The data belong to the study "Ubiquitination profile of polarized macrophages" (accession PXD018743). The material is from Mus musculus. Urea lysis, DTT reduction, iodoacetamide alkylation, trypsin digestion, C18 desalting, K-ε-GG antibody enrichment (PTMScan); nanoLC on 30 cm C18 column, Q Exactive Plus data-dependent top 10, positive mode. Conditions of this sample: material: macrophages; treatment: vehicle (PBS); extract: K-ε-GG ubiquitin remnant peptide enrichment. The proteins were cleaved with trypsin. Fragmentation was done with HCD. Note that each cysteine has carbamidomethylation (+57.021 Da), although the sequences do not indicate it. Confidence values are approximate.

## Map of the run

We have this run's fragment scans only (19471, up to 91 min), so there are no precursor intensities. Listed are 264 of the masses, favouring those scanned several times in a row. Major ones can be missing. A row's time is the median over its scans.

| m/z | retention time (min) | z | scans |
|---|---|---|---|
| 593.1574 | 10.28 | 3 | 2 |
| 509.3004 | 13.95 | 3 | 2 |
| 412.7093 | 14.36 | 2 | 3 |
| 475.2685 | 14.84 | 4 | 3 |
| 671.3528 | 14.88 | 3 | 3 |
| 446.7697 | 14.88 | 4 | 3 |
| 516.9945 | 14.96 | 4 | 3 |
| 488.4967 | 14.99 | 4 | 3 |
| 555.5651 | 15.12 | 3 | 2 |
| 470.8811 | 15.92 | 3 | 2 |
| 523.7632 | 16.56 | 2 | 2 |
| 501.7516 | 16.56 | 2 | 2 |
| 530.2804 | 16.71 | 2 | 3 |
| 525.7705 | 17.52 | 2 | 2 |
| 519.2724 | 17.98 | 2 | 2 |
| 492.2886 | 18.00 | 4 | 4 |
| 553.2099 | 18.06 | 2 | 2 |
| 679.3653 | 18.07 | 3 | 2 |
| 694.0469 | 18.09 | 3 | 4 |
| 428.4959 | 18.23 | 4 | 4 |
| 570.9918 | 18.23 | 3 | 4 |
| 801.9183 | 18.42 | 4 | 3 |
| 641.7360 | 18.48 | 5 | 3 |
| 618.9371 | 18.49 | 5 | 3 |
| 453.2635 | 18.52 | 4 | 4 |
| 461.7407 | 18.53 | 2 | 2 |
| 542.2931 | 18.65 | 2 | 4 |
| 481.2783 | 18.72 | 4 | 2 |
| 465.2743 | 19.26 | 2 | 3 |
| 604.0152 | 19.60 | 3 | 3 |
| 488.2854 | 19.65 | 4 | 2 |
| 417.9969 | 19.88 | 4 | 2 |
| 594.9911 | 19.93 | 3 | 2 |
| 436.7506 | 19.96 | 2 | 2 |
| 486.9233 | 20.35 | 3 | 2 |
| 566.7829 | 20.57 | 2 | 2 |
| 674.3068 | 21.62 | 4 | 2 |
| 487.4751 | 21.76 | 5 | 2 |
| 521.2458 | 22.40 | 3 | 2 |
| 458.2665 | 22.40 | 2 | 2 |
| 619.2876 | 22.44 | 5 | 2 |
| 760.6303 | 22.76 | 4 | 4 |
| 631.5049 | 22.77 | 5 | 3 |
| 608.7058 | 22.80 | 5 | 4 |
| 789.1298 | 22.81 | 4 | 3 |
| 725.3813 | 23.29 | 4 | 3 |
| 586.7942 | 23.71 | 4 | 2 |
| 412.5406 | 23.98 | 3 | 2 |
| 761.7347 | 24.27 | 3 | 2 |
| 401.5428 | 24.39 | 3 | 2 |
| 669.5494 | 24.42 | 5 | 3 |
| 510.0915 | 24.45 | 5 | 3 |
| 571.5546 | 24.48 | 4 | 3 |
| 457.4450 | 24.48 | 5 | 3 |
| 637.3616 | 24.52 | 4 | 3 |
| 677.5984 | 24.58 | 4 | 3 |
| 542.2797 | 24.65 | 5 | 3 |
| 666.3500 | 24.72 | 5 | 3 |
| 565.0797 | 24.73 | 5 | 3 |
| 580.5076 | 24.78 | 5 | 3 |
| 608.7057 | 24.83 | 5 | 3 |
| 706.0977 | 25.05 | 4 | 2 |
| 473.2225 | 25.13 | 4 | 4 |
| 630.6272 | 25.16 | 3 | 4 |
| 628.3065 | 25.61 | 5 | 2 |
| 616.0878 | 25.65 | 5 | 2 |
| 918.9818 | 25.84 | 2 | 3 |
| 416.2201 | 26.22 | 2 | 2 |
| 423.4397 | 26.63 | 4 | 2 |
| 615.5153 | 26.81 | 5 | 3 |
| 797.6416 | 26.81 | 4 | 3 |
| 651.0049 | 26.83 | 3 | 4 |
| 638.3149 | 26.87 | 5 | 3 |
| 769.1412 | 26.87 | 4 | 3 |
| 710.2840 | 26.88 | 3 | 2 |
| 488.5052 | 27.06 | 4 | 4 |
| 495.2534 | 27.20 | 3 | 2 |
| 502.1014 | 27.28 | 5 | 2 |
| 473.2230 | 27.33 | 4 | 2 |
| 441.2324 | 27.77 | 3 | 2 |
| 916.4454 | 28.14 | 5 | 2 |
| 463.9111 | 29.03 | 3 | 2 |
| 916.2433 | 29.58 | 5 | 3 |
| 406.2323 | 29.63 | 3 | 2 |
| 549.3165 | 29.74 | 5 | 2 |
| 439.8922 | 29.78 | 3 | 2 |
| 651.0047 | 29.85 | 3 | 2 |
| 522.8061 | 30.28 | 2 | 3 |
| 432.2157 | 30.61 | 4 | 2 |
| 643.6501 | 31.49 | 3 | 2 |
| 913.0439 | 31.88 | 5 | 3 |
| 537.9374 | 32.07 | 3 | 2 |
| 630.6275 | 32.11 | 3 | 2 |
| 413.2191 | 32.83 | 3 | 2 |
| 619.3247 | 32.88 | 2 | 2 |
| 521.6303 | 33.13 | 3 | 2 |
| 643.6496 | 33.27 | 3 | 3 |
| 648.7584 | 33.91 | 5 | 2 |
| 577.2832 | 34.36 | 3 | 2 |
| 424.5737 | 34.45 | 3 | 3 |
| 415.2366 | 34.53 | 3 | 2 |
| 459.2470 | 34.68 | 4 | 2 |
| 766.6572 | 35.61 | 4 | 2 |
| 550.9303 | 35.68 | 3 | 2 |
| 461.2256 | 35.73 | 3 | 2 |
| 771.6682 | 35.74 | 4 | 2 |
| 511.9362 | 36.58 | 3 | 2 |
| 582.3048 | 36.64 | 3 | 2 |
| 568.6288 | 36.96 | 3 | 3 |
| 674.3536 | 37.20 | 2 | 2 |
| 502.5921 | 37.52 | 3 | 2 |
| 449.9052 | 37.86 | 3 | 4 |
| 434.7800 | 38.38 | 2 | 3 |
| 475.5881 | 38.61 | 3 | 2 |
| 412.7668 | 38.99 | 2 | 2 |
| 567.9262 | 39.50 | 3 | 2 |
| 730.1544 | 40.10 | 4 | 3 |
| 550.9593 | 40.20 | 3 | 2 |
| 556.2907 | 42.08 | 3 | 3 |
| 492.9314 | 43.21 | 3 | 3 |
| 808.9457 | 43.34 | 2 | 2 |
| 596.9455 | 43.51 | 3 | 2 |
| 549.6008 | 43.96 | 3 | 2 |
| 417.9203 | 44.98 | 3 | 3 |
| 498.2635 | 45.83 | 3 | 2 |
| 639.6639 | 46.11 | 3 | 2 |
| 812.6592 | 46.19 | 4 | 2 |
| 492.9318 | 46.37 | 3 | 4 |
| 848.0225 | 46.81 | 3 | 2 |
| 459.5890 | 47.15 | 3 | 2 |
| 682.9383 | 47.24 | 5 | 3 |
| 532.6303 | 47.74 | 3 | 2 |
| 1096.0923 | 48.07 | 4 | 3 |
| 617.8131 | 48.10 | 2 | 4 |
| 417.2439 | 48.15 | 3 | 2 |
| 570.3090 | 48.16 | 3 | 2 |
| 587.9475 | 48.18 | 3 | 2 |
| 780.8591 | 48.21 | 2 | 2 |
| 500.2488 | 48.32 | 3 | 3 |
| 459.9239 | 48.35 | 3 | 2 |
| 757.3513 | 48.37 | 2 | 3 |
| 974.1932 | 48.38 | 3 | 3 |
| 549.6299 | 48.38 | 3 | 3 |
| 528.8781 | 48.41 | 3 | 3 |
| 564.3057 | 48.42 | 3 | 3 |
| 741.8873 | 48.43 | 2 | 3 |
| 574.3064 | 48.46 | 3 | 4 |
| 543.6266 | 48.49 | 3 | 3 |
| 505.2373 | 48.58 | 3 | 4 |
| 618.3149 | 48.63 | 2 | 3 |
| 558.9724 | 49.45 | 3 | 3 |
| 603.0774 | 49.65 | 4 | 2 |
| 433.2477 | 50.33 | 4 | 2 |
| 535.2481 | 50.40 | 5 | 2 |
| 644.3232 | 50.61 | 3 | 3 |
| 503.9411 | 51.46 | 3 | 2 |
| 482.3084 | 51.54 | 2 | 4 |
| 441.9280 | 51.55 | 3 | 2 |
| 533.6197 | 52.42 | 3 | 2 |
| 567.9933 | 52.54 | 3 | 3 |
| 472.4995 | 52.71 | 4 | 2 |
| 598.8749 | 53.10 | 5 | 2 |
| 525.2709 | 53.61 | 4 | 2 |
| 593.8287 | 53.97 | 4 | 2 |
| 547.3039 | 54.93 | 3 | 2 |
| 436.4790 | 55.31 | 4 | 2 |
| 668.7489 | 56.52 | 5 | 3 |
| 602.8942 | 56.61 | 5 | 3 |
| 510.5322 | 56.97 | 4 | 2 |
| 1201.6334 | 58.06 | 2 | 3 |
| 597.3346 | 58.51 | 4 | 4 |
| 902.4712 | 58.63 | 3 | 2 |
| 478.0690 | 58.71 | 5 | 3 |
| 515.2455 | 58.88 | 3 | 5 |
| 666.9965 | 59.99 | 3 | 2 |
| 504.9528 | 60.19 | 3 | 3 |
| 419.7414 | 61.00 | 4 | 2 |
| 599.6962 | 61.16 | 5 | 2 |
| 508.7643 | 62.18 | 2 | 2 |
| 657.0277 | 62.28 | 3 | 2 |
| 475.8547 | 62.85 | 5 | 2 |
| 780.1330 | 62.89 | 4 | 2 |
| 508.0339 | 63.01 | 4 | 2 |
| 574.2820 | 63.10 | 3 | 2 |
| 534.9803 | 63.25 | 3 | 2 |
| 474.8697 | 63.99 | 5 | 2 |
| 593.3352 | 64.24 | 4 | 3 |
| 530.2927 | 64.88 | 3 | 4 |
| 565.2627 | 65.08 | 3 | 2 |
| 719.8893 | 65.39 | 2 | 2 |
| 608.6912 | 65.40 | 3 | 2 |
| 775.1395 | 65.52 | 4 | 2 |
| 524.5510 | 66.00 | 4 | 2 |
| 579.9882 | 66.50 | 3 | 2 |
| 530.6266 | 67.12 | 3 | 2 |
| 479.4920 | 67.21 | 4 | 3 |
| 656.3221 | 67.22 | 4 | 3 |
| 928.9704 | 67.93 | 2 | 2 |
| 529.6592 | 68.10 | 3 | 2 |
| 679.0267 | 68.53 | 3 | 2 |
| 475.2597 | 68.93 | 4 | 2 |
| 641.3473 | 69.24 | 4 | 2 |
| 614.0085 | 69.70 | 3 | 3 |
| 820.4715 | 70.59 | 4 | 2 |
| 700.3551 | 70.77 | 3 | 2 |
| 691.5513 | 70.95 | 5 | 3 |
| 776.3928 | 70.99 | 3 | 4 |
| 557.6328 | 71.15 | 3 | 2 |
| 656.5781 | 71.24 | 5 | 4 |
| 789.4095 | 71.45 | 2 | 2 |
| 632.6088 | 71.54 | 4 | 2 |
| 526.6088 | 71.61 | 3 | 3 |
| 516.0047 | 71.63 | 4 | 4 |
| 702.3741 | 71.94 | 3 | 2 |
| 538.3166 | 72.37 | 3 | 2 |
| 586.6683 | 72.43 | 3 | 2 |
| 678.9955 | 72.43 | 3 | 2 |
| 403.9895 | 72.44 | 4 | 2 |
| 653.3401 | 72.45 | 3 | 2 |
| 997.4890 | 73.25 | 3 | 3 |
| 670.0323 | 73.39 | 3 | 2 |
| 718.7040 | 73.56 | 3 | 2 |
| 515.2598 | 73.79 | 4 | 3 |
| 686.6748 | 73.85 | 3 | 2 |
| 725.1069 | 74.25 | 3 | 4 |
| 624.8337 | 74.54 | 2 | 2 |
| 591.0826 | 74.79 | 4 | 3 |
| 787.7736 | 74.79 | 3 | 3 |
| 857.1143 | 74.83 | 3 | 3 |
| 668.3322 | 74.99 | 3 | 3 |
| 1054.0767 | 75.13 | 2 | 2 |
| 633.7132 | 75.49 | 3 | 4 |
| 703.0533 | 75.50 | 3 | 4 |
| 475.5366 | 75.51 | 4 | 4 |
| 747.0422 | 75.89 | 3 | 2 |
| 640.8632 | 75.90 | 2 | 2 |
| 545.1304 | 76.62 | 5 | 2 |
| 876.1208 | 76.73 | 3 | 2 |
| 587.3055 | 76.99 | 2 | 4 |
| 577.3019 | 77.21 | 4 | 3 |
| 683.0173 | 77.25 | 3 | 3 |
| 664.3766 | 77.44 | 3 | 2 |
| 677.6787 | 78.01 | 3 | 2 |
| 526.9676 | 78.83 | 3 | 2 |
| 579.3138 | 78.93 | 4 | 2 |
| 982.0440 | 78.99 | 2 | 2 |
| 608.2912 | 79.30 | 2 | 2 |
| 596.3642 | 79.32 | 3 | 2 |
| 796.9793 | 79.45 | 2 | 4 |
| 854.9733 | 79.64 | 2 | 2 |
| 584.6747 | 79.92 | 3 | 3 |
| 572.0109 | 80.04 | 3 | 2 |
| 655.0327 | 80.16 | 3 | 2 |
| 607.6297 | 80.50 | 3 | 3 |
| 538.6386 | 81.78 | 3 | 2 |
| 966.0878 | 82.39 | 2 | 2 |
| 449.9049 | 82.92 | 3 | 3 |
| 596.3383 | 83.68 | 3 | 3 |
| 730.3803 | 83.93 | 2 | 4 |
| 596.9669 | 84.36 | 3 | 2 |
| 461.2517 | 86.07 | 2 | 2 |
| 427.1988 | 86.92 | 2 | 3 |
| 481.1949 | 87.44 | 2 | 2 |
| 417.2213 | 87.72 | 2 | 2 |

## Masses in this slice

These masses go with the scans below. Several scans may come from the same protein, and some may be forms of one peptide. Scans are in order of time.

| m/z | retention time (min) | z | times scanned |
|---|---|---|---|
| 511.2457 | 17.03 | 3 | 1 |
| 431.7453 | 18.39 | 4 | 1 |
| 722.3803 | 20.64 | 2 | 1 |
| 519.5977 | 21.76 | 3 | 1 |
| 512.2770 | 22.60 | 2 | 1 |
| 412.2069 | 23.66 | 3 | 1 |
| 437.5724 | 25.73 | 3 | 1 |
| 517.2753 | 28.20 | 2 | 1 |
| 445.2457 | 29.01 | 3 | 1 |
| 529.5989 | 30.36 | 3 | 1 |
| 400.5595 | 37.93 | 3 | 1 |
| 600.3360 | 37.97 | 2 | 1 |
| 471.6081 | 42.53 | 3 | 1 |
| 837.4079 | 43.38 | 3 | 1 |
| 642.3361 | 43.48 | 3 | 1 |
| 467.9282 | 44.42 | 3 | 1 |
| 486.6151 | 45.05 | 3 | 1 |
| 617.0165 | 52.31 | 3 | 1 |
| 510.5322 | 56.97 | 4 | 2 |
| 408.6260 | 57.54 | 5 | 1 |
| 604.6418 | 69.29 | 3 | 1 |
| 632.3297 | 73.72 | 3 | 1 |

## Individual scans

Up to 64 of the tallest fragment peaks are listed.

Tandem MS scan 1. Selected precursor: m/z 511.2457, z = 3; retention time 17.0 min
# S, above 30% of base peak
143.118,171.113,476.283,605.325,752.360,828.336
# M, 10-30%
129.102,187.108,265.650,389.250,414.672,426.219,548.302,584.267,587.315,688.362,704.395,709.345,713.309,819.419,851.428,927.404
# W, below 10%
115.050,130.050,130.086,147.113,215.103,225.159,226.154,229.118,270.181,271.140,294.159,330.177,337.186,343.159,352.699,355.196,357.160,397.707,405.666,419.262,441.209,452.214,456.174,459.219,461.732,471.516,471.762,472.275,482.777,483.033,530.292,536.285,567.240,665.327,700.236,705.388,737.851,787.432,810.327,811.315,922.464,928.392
Marked peaks:
  147.113 y1 +K
  389.250 y2 +K[+114.0429]
  476.283 y3 +S
  605.325 y4 +E
  704.395 y5 +V
  352.699 y5²⁺
  819.419 y6 +D
  226.154 b2 +KP
  355.196 b3 +E
  584.267 b5 +ND
  713.309 b6 +E
  357.160 b6²⁺
  828.336 b7 +D
  414.672 b7²⁺
  927.404 b8 +V
  129.102 y1-H2O
  130.086 y1-NH3
  587.315 y4-H2O
  294.159 y4-H2O²⁺
  337.186 b3-H2O
  452.214 b4-NH3
  567.240 b5-NH3
  810.327 b7-H2O
  811.315 b7-NH3
  405.666 b7-H2O²⁺
  187.108 DV-CO internal
  215.103 DV internal
  229.118 VE internal
  330.177 SK[+114.0429] internal
  441.209 ESK[+114.0429]-H2O internal
  456.174 PEND internal
  459.219 ESK[+114.0429] internal
Top hit: KPENDEDVESK[+114.0429]K (0.99)
Protein: Zinc transporter ZIP6 (Slc39a6, Q8C145)

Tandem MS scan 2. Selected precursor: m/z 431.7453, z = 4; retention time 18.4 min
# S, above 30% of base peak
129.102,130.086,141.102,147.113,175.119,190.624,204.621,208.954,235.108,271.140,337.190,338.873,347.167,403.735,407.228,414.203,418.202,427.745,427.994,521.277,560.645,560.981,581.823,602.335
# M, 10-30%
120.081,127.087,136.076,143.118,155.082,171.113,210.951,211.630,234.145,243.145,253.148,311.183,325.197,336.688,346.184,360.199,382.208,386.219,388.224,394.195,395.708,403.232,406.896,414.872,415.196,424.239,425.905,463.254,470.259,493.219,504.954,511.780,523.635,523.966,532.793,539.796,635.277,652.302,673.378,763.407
Marked peaks: none made
Top hit: no peptide assigned

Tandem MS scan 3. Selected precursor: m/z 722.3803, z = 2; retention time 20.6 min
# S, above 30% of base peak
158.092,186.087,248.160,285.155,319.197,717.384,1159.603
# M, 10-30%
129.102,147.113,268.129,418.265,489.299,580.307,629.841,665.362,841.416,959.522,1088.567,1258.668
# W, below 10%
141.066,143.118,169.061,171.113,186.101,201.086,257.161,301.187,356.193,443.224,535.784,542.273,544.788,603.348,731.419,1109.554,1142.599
Marked peaks:
  147.113 y1 +K
  248.160 y2 +T
  319.197 y3 +A
  418.265 y4 +V
  489.299 y5 +A
  603.348 y6 +N
  717.384 y7 +N
  959.522 y8 +K[+114.0429]
  1088.567 y9 +E
  544.788 y9²⁺
  1159.603 y10 +A
  580.307 y10²⁺
  1258.668 y11 +V
  629.841 y11²⁺
  665.362 y12²⁺ +A
  186.087 b2 +NA
  285.155 b3 +V
  356.193 b4 +A
  841.416 b7 +EK[+114.0429]N
  129.102 y1-H2O
  301.187 y3-H2O
  535.784 y9-H2O²⁺
  169.061 b2-NH3
  268.129 b3-NH3
  158.092 a2
  257.161 a3
  143.118 AV-CO internal
  171.113 AV internal
  201.086 AE internal
  443.224 AEK[+114.0429] internal
Top hit: NAVAEK[+114.0429]NNAVATK (0.99)
Protein: Outer kinetochore KNL1 complex subunit ZWINT (Zwint, Q9CQU5)

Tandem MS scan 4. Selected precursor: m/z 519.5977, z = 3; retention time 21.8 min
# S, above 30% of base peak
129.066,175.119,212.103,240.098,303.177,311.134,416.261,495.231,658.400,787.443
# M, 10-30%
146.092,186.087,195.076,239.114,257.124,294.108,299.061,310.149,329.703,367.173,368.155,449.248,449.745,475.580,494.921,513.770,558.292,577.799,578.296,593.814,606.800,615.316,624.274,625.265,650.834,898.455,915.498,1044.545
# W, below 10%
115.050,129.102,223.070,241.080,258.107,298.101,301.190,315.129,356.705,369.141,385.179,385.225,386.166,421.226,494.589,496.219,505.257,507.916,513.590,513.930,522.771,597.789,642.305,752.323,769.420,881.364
Marked peaks:
  175.119 y1 +R
  303.177 y2 +Q
  416.261 y3 +L
  658.400 y4 +K[+114.0429]
  329.703 y4²⁺
  787.443 y5 +E
  915.498 y6 +Q
  1044.545 y7 +E
  522.771 y7²⁺
  615.316 y9²⁺ +GQ
  650.834 y10²⁺ +A
  257.124 b2 +QQ
  385.179 b4 +AG
  449.248 y6-H2O²⁺
  449.745 y6-NH3²⁺
  513.770 y7-H2O²⁺
  577.799 y8-H2O²⁺
  578.296 y8-NH3²⁺
  606.800 y9-NH3²⁺
  239.114 b2-H2O
  240.098 b2-NH3
  310.149 b3-H2O
  311.134 b3-NH3
  367.173 b4-H2O
  368.155 b4-NH3
  495.231 b5-H2O
  496.219 b5-NH3
  624.274 b6-H2O
  513.590 prec-H2O³⁺
  129.066 AG internal
  186.087 GQ internal
  258.107 QE internal
  315.129 GQE internal
  386.166 QEQ internal
Top hit: QQAGQEQEK[+114.0429]LQR (0.99)
Protein: Outer kinetochore KNL1 complex subunit ZWINT (Zwint, Q9CQU5)

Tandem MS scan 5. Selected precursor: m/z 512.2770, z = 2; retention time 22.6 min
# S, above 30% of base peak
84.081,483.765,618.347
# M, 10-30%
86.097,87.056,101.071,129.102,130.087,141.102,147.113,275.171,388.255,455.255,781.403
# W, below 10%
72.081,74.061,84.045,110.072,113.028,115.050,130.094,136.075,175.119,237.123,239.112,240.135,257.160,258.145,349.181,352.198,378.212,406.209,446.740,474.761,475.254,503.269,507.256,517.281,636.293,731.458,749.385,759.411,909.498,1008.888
Marked peaks:
  147.113 y1 +K
  275.171 y2 +Q
  388.255 y3 +L
  618.347 y5 +TE
  781.403 y6 +Y
  406.209 b2 +K[+114.0429]Y
  507.256 b3 +T
  636.293 b4 +E
  749.385 b5 +L
  129.102 y1-H2O
  130.087 y1-NH3
  257.160 y2-H2O
  258.145 y2-NH3
  378.212 a2
  503.269 prec-H2O²⁺
  74.061 T immonium
  84.045 E-H2O immonium
  84.081 K-NH3 immonium
  86.097 L/I immonium
  101.071 Q immonium
  136.075 Y immonium
Top hit: K[+114.0429]YTELQK (0.99)
Protein: Outer kinetochore KNL1 complex subunit ZWINT (Zwint, Q9CQU5)

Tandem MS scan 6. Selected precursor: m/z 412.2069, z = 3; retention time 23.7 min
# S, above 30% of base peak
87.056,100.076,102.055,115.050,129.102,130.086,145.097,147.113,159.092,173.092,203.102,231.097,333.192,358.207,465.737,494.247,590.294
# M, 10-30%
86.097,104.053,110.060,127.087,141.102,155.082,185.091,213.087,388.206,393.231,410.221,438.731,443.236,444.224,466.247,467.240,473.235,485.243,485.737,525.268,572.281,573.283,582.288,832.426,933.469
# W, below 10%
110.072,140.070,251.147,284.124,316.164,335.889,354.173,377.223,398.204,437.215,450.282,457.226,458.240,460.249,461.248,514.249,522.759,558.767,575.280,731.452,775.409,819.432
Marked peaks:
  147.113 y1 +K
  333.192 y2 +W
  461.248 y3 +Q
  590.294 y4 +E
  832.426 y5 +K[+114.0429]
  933.469 y6 +T
  467.240 y6²⁺
  582.288 y8²⁺ +TE
  173.092 b2 +AT
  129.102 y1-H2O
  130.086 y1-NH3
  316.164 y2-NH3
  443.236 y3-H2O
  444.224 y3-NH3
  572.281 y4-H2O
  458.240 y6-H2O²⁺
  522.759 y7-H2O²⁺
  573.283 y8-H2O²⁺
  155.082 b2-H2O
  284.124 b3-H2O
  145.097 a2
  473.235 ETK[+114.0429] internal
  102.055 E immonium
  159.092 W immonium
Top hit: ATETK[+114.0429]EQWK (0.99)
Protein: Outer kinetochore KNL1 complex subunit ZWINT (Zwint, Q9CQU5)

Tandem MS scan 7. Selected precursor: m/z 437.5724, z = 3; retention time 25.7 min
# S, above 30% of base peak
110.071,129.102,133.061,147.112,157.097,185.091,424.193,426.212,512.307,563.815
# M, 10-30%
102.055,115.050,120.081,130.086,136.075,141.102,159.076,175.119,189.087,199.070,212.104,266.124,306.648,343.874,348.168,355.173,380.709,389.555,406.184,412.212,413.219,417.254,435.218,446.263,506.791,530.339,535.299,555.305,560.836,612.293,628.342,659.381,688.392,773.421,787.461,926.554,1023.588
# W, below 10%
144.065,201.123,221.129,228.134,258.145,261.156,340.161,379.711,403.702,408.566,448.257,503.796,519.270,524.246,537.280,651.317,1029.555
Marked peaks:
  147.112 y1 +K
  446.263 y4 +EAV
  688.392 y5 +K[+114.0429]
  787.461 y6 +V
  1029.555 y8 +NQ
  563.815 y9²⁺ +P
  185.091 b2 +SP
  524.246 b5 +PNQ
  129.102 y1-H2O
  130.086 y1-NH3
  555.305 y9-NH3²⁺
  157.097 a2
  340.161 PNQ internal
  102.055 E immonium
Top hit: SPPNQVK[+114.0429]EAVK (0.99)
Protein: Aldose reductase-related protein 2 (Akr1b8, P45377)

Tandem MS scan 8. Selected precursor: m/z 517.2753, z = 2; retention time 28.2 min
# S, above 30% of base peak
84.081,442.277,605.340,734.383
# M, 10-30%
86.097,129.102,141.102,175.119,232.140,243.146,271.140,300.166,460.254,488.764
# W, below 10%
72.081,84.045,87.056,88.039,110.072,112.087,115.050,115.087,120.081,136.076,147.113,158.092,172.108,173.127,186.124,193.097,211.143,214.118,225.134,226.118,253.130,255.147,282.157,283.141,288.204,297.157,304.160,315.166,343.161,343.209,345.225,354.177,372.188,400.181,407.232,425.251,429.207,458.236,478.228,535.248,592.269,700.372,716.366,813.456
Marked peaks:
  175.119 y1 +R
  232.140 y2 +G
  345.225 y3 +L
  442.277 y4 +P
  605.340 y5 +Y
  734.383 y6 +E
  488.764 y7²⁺ +K[+114.0429]
  300.166 b2 +GK[+114.0429]
  429.207 b3 +E
  592.269 b4 +Y
  158.092 y1-NH3
  425.251 y4-NH3
  716.366 y6-H2O
  282.157 b2-H2O
  283.141 b2-NH3
  211.143 PL internal
  354.177 K[+114.0429]E-H2O internal
  372.188 K[+114.0429]E internal
  535.248 K[+114.0429]EY internal
  84.045 E-H2O immonium
  86.097 L/I immonium
  112.087 R-NH3 immonium
  136.076 Y immonium
Top hit: GK[+114.0429]EYPLGR (0.99)
Protein: Protein-arginine deiminase type-4 (Padi4, Q9Z183) (or a close relative)

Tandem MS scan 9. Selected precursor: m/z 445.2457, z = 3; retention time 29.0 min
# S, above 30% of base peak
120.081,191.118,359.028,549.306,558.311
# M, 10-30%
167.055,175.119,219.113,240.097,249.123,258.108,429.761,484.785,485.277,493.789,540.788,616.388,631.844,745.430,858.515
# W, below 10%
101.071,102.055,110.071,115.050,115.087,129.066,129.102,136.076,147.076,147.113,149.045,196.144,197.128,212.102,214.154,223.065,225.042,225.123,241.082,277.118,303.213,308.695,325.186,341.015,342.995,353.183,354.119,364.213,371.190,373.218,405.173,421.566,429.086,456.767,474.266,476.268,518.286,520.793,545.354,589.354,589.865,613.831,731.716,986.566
Marked peaks:
  175.119 y1 +R
  303.213 y2 +K
  545.354 y3 +K[+114.0429]
  616.388 y4 +A
  308.695 y4²⁺
  745.430 y5 +E
  373.218 y5²⁺
  858.515 y6 +L
  429.761 y6²⁺
  986.566 y7 +Q
  493.789 y7²⁺
  558.311 y8²⁺ +E
  631.844 y9²⁺ +F
  421.566 y9³⁺
  219.113 b2 +AF
  364.213 y5-H2O²⁺
  484.785 y7-H2O²⁺
  485.277 y7-NH3²⁺
  549.306 y8-H2O²⁺
  191.118 a2
  240.097 EQ-H2O internal
  249.123 FE-CO internal
  258.108 EQ internal
  277.118 FE internal
  353.183 EQL-H2O internal
  371.190 EQL internal
  405.173 FEQ internal
  101.071 Q immonium
  102.055 E immonium
  120.081 F immonium
Top hit: AFEQLEAK[+114.0429]KR (0.98)
Protein: Outer kinetochore KNL1 complex subunit ZWINT (Zwint, Q9CQU5)

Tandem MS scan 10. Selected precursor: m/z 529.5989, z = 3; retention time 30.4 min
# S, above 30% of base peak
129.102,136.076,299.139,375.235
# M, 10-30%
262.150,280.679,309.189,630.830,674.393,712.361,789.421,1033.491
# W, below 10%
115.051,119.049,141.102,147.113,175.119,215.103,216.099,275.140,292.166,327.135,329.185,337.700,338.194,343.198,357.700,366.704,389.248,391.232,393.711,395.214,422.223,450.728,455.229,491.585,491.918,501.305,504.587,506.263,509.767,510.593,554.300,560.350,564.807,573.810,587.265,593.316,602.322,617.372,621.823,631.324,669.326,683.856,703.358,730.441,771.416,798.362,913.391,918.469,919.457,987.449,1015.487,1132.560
Marked peaks: none made
Top hit: not identified

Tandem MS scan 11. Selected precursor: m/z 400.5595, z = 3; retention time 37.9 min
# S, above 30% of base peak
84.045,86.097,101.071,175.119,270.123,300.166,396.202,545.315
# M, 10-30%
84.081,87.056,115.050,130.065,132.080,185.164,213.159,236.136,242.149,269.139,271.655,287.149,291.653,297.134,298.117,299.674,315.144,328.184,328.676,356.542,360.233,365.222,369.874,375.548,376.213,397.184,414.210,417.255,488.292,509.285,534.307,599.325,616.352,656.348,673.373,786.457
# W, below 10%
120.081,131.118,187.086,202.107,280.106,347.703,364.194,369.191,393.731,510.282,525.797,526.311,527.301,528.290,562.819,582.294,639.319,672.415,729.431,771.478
Marked peaks:
  175.119 y1 +R
  417.255 y2 +K[+114.0429]
  545.315 y3 +Q
  673.373 y4 +Q
  786.457 y5 +L
  393.731 y5²⁺
  315.144 b2 +QW
  414.210 b3 +V
  527.301 b4 +L
  528.290 y3-NH3
  656.348 y4-NH3
  328.676 y4-NH3²⁺
  297.134 b2-H2O
  298.117 b2-NH3
  396.202 b3-H2O
  397.184 b3-NH3
  509.285 b4-H2O
  101.071 a1
  287.149 a2
  185.164 VL-CO internal
  213.159 VL internal
  242.149 LQ internal
  84.045 Q-NH3 immonium
  86.097 L/I immonium
Top hit: QWVLQQK[+114.0429]R (0.99)
Protein: Outer kinetochore KNL1 complex subunit ZWINT (Zwint, Q9CQU5)

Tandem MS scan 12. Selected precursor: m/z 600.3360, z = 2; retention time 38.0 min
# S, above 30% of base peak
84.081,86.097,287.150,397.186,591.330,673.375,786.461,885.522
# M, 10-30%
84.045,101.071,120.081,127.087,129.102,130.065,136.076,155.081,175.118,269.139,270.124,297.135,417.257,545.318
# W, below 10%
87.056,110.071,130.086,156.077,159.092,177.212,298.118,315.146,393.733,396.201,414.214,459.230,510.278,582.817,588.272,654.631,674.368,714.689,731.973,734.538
Same neutral mass as scan 11, at another charge and at about the same time. Recurring here: scan 11's b2, b3, y1, y2, y3, y4, y5 and y5²⁺.
Marked peaks:
  175.118 y1 +R
  417.257 y2 +K[+114.0429]
  545.318 y3 +Q
  673.375 y4 +Q
  786.461 y5 +L
  393.733 y5²⁺
  885.522 y6 +V
  315.146 b2 +QW
  414.214 b3 +V
  297.135 b2-H2O
  298.118 b2-NH3
  396.201 b3-H2O
  397.186 b3-NH3
  510.278 b4-NH3
  101.071 a1
  287.150 a2
  591.330 prec-H2O²⁺
  84.045 Q-NH3 immonium
  86.097 L/I immonium
  159.092 W immonium
Top hit: QWVLQQK[+114.0429]R (0.99)
Protein: Outer kinetochore KNL1 complex subunit ZWINT (Zwint, Q9CQU5)

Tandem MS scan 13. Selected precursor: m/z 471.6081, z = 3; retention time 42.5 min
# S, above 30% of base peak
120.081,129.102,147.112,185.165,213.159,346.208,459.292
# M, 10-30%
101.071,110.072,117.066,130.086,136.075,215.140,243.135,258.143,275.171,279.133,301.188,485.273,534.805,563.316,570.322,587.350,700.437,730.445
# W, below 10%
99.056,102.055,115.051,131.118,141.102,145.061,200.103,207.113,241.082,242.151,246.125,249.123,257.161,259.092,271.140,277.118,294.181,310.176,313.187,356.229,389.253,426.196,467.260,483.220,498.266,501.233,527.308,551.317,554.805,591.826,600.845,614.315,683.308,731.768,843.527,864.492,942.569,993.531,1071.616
Marked peaks:
  147.112 y1 +K
  275.171 y2 +Q
  346.208 y3 +A
  459.292 y4 +L
  587.350 y5 +Q
  294.181 y5²⁺
  700.437 y6 +L
  942.569 y7 +K[+114.0429]
  1071.616 y8 +E
  213.159 b2 +VL
  129.102 y1-H2O
  130.086 y1-NH3
  257.161 y2-H2O
  258.143 y2-NH3
  570.322 y5-NH3
  527.308 y8-H2O²⁺
  591.826 y9-H2O²⁺
  185.165 a2
  200.103 AQ internal
  215.140 LE-CO internal
  241.082 EE-H2O internal
  242.151 LQ internal
  243.135 LE internal
  259.092 EE internal
  313.187 QLA internal
  356.229 K[+114.0429]L internal
  467.260 EK[+114.0429]L-H2O internal
  483.220 EEK[+114.0429]-H2O internal
  485.273 EK[+114.0429]L internal
  501.233 EEK[+114.0429] internal
  614.315 LEEK[+114.0429] internal
  101.071 Q immonium
  102.055 E immonium
Top hit: VLEEK[+114.0429]LQLAQK (0.99)
Protein: Outer kinetochore KNL1 complex subunit ZWINT (Zwint, Q9CQU5)

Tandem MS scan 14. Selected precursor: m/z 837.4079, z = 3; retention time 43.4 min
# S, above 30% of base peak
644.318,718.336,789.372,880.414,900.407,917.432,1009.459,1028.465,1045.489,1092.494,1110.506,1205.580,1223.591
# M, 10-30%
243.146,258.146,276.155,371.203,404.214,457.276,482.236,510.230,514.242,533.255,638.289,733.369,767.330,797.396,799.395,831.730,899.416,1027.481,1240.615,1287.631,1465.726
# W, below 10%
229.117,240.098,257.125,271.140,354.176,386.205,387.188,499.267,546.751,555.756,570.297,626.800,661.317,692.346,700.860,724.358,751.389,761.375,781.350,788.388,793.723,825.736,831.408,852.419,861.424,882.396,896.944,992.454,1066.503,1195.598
Marked peaks:
  276.155 y2 +EK
  404.214 y3 +Q
  533.255 y4 +E
  661.317 y5 +Q
  718.336 y6 +G
  789.372 y7 +A
  917.432 y8 +Q
  1045.489 y9 +Q
  1287.631 y10 +K[+114.0429]
  644.318 y10²⁺
  700.860 y11²⁺ +L
  751.389 y12²⁺ +T
  761.375 y19³⁺
  229.117 b2 +LD
  510.230 b5 +GSH
  638.289 b6 +Q
  767.330 b7 +E
  880.414 b8 +L
  1009.459 b9 +E
  1110.506 b10 +T
  555.756 b10²⁺
  1223.591 b11 +L
  1465.726 b12 +K[+114.0429]
  733.369 b12²⁺
  797.396 b13²⁺ +Q
  861.424 b14²⁺ +Q
  896.944 b15²⁺ +A
  386.205 y3-H2O
  387.188 y3-NH3
  899.416 y8-H2O
  900.407 y8-NH3
  1027.481 y9-H2O
  1028.465 y9-NH3
  514.242 y9-H2O²⁺
  692.346 y11-NH3²⁺
  1092.494 b10-H2O
  546.751 b10-H2O²⁺
  1205.580 b11-H2O
  724.358 b12-H2O²⁺
  788.388 b13-H2O²⁺
  852.419 b14-H2O²⁺
  258.146 a3
  482.236 a5
  1195.598 a11
  831.408 prec-H2O³⁺
  831.730 prec-NH3³⁺
  257.125 QQ internal
  371.203 K[+114.0429]Q internal
  457.276 TLK[+114.0429] internal
  570.297 K[+114.0429]QQA internal
Top hit: LDGSHQELETLK[+114.0429]QQAGQEQEK (0.99)
Protein: Outer kinetochore KNL1 complex subunit ZWINT (Zwint, Q9CQU5)

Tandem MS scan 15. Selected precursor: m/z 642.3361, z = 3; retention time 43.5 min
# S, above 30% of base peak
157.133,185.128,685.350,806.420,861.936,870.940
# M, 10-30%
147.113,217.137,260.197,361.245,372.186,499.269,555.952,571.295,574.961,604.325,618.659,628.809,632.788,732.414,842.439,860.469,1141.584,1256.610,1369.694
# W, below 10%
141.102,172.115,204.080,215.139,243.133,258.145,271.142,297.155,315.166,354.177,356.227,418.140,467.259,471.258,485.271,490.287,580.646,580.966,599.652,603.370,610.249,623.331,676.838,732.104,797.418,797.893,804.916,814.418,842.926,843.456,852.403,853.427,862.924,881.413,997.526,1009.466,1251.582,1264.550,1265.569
Marked peaks:
  147.113 y1 +K
  260.197 y2 +L
  361.245 y3 +T
  490.287 y4 +E
  603.370 y5 +L
  732.414 y6 +E
  860.469 y7 +Q
  997.526 y8 +H
  499.269 y8²⁺
  1141.584 y10 +GS
  571.295 y10²⁺
  1256.610 y11 +D
  628.809 y11²⁺
  1369.694 y12 +L
  685.350 y12²⁺
  806.420 y13²⁺ +K[+114.0429]
  870.940 y14²⁺ +E
  580.966 y14³⁺
  618.659 y15³⁺ +L
  185.128 b2 +AL
  676.838 y12-NH3²⁺
  797.418 y13-H2O²⁺
  861.936 y14-H2O²⁺
  157.133 a2
  215.139 TL internal
  243.133 LE internal
  354.177 EK[+114.0429]-H2O internal
  356.227 K[+114.0429]L internal
  372.186 EK[+114.0429] internal
  467.259 LEK[+114.0429]-H2O internal
  471.258 K[+114.0429]LD internal
  485.271 LEK[+114.0429] internal
Top hit: ALEK[+114.0429]LDGSHQELETLK (0.99)
Protein: Outer kinetochore KNL1 complex subunit ZWINT (Zwint, Q9CQU5)

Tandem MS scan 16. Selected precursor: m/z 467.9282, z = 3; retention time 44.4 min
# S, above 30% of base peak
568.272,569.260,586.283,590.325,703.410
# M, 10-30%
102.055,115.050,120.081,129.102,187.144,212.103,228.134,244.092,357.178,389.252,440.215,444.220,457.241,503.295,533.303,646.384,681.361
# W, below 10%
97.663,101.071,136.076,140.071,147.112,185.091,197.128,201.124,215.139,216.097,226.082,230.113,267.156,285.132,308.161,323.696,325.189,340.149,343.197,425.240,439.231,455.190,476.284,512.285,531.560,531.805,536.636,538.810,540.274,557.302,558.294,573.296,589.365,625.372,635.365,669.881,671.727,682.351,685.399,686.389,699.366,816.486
Marked peaks:
  147.112 y1 +K
  389.252 y2 +K[+114.0429]
  503.295 y3 +N
  590.325 y4 +S
  703.410 y5 +L
  816.486 y6 +I
  425.240 y10³⁺
  230.113 b2 +QT
  343.197 b3 +I
  457.241 b4 +N
  586.283 b5 +E
  699.366 b6 +I
  129.102 y1-H2O
  573.296 y4-NH3
  685.399 y5-H2O
  686.389 y5-NH3
  212.103 b2-H2O
  325.189 b3-H2O
  439.231 b4-H2O
  440.215 b4-NH3
  568.272 b5-H2O
  569.260 b5-NH3
  681.361 b6-H2O
  101.071 a1
  187.144 TI-CO internal
  197.128 TI-H2O internal
  201.124 LS internal
  215.139 TI internal
  216.097 NE-CO internal
  226.082 NE-H2O internal
  228.134 IN internal
  244.092 NE internal
  357.178 INE internal
  444.220 SNK[+114.0429] internal
  557.302 LSNK[+114.0429] internal
  102.055 E immonium
Top hit: QTINEILSNK[+114.0429]K (0.99)
Protein: Protein-arginine deiminase type-4 (Padi4, Q9Z183)

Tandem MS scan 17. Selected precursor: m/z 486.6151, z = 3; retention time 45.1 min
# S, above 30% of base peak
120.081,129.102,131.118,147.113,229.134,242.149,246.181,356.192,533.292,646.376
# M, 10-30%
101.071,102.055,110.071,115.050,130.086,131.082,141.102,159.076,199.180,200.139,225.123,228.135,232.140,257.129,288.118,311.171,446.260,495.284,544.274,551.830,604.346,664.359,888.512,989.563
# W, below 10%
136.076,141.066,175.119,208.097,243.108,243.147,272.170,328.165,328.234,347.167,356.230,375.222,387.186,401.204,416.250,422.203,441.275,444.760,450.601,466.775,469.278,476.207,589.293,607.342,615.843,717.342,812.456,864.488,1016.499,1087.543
Marked peaks:
  147.113 y1 +K
  246.181 y2 +V
  375.222 y3 +E
  446.260 y4 +A
  533.292 y5 +S
  646.376 y6 +I
  888.512 y7 +K[+114.0429]
  444.760 y7²⁺
  989.563 y8 +T
  495.284 y8²⁺
  551.830 y9²⁺ +L
  242.149 b2 +LQ
  356.192 b3 +N
  469.278 b4 +L
  812.456 b6 +TK[+114.0429]
  129.102 y1-H2O
  130.086 y1-NH3
  664.359 y11-NH3²⁺
  225.123 b2-NH3
  131.082 SA-CO internal
  141.066 SA-H2O internal
  159.076 SA internal
  200.139 NL-CO internal
  228.135 NL internal
  243.108 QN internal
  288.118 SAE internal
  328.234 K[+114.0429]I-CO internal
  356.230 K[+114.0429]I internal
  387.186 SAEV internal
  401.204 ISAE internal
  101.071 Q immonium
  102.055 E immonium
Top hit: LQNLTK[+114.0429]ISAEVK (0.99)
Protein: Outer kinetochore KNL1 complex subunit ZWINT (Zwint, Q9CQU5)

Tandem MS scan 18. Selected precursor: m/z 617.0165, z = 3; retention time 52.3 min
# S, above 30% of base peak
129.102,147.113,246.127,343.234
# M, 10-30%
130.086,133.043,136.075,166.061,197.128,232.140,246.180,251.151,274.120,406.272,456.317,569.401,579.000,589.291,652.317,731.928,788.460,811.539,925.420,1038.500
Marked peaks:
  147.113 y1 +K
  246.180 y2 +V
  343.234 y3 +P
  456.317 y4 +L
  569.401 y5 +L
  811.539 y6 +K[+114.0429]
  406.272 y6²⁺
  731.928 y12²⁺
  788.460 y13²⁺ +I
  274.120 b2 +CI
  652.317 b5 +IHQ
  925.420 b8 +ESG
  1038.500 b9 +L
  129.102 y1-H2O
  130.086 y1-NH3
  133.043 a1
  246.127 a2
  197.128 PV internal
  251.151 IH internal
Top hit: CIIHQESGLK[+114.0429]LLPVK (0.99)
Protein: Microtubule-actin cross-linking factor 1, isoforms 1/2/3/4 (Macf1, Q9QXZ0)

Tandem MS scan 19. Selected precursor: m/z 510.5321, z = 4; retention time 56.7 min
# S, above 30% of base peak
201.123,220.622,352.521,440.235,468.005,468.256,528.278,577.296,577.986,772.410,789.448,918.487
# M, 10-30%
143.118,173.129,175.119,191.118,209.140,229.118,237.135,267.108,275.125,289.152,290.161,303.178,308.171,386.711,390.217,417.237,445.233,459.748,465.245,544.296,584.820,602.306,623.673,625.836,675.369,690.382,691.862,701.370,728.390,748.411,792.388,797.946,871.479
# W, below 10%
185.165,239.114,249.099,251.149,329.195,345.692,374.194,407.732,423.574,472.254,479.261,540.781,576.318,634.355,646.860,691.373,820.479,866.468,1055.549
Marked peaks:
  175.119 y1 +R
  303.178 y2 +Q
  440.235 y3 +H
  220.622 y3²⁺
  577.296 y4 +H
  289.152 y4²⁺
  690.382 y5 +L
  345.692 y5²⁺
  789.448 y6 +V
  918.487 y7 +E
  459.748 y7²⁺
  1055.549 y8 +H
  528.278 y8²⁺
  352.521 y8³⁺
  584.820 y9²⁺ +I
  390.217 y9³⁺
  634.355 y10²⁺ +V
  691.862 y11²⁺ +D
  748.411 y12²⁺ +L
  797.946 y13²⁺ +V
  866.468 y14²⁺ +H
  577.986 y14³⁺
  623.673 y15³⁺ +H
  468.005 y15⁴⁺
  308.171 b3 +AVH
  445.233 b4 +H
  544.296 b5 +V
  329.195 b6²⁺ +L
  772.410 b7 +D
  386.711 b7²⁺
  871.479 b8 +V
  625.836 b11²⁺ +IHE
  675.369 b12²⁺ +V
  290.161 b3-H2O
  143.118 a2
  417.237 a4
  201.123 LD-CO internal
  209.140 VH-CO internal
  229.118 LD internal
  237.135 VH internal
  239.114 HE-CO internal
  249.099 HE-H2O internal
  251.149 IH internal
  267.108 HE internal
  275.125 HH internal
  374.194 VHH internal
  465.245 HVLD internal
  479.261 VIHE internal
  468.256 y15⁴⁺ iso1
Top hit: AVHHVLDVIHEVLHHQR (0.99)
Protein: Triple functional domain protein (Trio, Q0KL02)

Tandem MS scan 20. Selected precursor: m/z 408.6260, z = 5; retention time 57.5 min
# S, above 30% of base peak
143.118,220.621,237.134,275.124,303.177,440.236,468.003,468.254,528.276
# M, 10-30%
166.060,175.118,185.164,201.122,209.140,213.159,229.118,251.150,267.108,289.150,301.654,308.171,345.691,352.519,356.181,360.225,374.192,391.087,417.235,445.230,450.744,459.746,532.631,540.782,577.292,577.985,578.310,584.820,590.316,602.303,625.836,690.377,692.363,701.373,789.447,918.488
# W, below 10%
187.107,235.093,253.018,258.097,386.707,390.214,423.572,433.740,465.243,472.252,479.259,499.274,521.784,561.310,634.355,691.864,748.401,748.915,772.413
The same neutral mass as scan 19, in a different charge state. Shared peaks include that scan's y8²⁺, y8³⁺, y9²⁺, y9³⁺, y10²⁺, y11²⁺, y12²⁺ and y14³⁺.
Marked peaks:
  175.118 y1 +R
  303.177 y2 +Q
  440.236 y3 +H
  220.621 y3²⁺
  577.292 y4 +H
  289.150 y4²⁺
  690.377 y5 +L
  345.691 y5²⁺
  789.447 y6 +V
  918.488 y7 +E
  459.746 y7²⁺
  528.276 y8²⁺ +H
  352.519 y8³⁺
  584.820 y9²⁺ +I
  390.214 y9³⁺
  634.355 y10²⁺ +V
  691.864 y11²⁺ +D
  748.401 y12²⁺ +L
  499.274 y12³⁺
  577.985 y14³⁺ +HV
  308.171 b3 +AVH
  445.230 b4 +H
  772.413 b7 +VLD
  386.707 b7²⁺
  561.310 b10²⁺ +VIH
  625.836 b11²⁺ +E
  450.744 y7-H2O²⁺
  143.118 a2
  417.235 a4
  185.164 VL-CO internal
  201.122 LD-CO internal
  209.140 VH-CO internal
  213.159 VL internal
  229.118 LD internal
  237.134 VH internal
  251.150 IH internal
  267.108 HE internal
  275.124 HH internal
  374.192 VHH internal
  465.243 HVLD internal
  479.259 VIHE internal
Top hit: AVHHVLDVIHEVLHHQR (0.99)
Protein: Triple functional domain protein (Trio, Q0KL02)

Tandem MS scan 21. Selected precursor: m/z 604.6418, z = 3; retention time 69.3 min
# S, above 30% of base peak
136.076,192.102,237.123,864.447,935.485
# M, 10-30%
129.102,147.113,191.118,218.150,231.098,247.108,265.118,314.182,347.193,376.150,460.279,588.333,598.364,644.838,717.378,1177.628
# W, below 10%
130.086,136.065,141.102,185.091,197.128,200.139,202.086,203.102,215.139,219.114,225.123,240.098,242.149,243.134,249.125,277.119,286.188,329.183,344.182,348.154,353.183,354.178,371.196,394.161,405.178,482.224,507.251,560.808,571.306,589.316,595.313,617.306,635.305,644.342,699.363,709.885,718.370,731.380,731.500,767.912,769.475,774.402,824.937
Marked peaks:
  147.113 y1 +K
  218.150 y2 +A
  347.193 y3 +E
  460.279 y4 +L
  588.333 y5 +Q
  717.378 y6 +E
  864.447 y7 +F
  935.485 y8 +A
  1177.628 y9 +K[+114.0429]
  589.316 y9²⁺
  709.885 y11²⁺ +LQ
  774.402 y12²⁺ +E
  824.937 y13²⁺ +T
  265.118 b2 +YT
  394.161 b3 +E
  635.305 b5 +LQ
  129.102 y1-H2O
  130.086 y1-NH3
  200.139 y2-H2O
  329.183 y3-H2O
  571.306 y5-NH3
  699.363 y6-H2O
  644.342 y10-H2O²⁺
  247.108 b2-H2O
  376.150 b3-H2O
  237.123 a2
  191.118 AF-CO internal
  203.102 TE-CO internal
  215.139 EL-CO internal
  219.114 AF internal
  225.123 EL-H2O internal
  231.098 TE internal
  242.149 LQ internal
  243.134 EL internal
  249.125 FE-CO internal
  277.119 FE internal
  286.188 K[+114.0429]A-CO internal
  314.182 K[+114.0429]A internal
  344.182 TEL internal
  348.154 AFE internal
  405.178 FEQ internal
  136.076 Y immonium
  644.838 y10-H2O²⁺ iso1
Top hit: YTELQK[+114.0429]AFEQLEAK (0.99)
Protein: Outer kinetochore KNL1 complex subunit ZWINT (Zwint, Q9CQU5)

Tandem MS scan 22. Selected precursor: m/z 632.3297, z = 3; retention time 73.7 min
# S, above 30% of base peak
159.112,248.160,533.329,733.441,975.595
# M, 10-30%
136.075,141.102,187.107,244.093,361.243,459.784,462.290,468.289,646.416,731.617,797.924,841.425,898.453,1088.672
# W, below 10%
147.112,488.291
Marked peaks:
  147.112 y1 +K
  248.160 y2 +T
  361.243 y3 +L
  462.290 y4 +T
  533.329 y5 +A
  646.416 y6 +L
  733.441 y7 +S
  488.291 y8²⁺ +K[+114.0429]
  1088.672 y9 +L
  898.453 y15²⁺
  187.107 b2 +VS
  159.112 a2
  244.093 NE internal
Top hit: VSDNEDFLK[+114.0429]SLATLTK (0.99)
Protein: Protein-arginine deiminase type-4 (Padi4, Q9Z183)

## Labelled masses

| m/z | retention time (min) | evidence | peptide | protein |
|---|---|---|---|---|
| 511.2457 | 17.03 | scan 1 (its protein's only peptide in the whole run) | KPENDEDVESK[+114.0429]K | Slc39a6 (rests on one peptide) |
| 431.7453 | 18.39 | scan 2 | no label | - |
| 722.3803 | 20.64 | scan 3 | NAVAEK[+114.0429]NNAVATK | Zwint |
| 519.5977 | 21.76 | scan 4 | QQAGQEQEK[+114.0429]LQR | Zwint |
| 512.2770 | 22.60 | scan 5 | K[+114.0429]YTELQK | Zwint |
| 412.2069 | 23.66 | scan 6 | ATETK[+114.0429]EQWK | Zwint |
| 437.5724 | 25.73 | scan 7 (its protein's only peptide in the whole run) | SPPNQVK[+114.0429]EAVK | Akr1b8 (rests on one peptide) |
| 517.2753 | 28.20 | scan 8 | GK[+114.0429]EYPLGR | Padi4 (or a close relative) |
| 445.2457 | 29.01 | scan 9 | AFEQLEAK[+114.0429]KR | Zwint |
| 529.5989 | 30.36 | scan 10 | no label | - |
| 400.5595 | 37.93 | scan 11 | QWVLQQK[+114.0429]R | Zwint |
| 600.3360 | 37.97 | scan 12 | QWVLQQK[+114.0429]R | Zwint |
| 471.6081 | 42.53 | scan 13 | VLEEK[+114.0429]LQLAQK | Zwint |
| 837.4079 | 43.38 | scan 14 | LDGSHQELETLK[+114.0429]QQAGQEQEK | Zwint |
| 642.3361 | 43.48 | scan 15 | ALEK[+114.0429]LDGSHQELETLK | Zwint |
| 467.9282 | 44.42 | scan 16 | QTINEILSNK[+114.0429]K | Padi4 |
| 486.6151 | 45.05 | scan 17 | LQNLTK[+114.0429]ISAEVK | Zwint |
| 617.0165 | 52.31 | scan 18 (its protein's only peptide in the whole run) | CIIHQESGLK[+114.0429]LLPVK | Macf1 (rests on one peptide) |
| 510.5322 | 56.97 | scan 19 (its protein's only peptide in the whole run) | AVHHVLDVIHEVLHHQR | Trio (rests on one peptide) |
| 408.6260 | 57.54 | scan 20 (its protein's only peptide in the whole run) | AVHHVLDVIHEVLHHQR | Trio (rests on one peptide) |
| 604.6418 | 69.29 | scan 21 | YTELQK[+114.0429]AFEQLEAK | Zwint |
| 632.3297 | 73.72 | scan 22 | VSDNEDFLK[+114.0429]SLATLTK | Padi4 |

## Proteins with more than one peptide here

- Scans 3, 4, 5, 6, 9, 11, 12, 13, 14, 15, 17 and 21: 11 peptides of Outer kinetochore KNL1 complex subunit ZWINT (Zwint, Q9CQU5). These scans cover residues 7-19, 95-103, 133-180 and 186-213 of its 252 residues.
- Scans 8, 16 and 22: 3 peptides of Protein-arginine deiminase type-4 (Padi4, Q9Z183). These scans cover residues 313-328, 420-427 and 523-533 of its 666 residues. 1 of the peptides could also come from a close relative.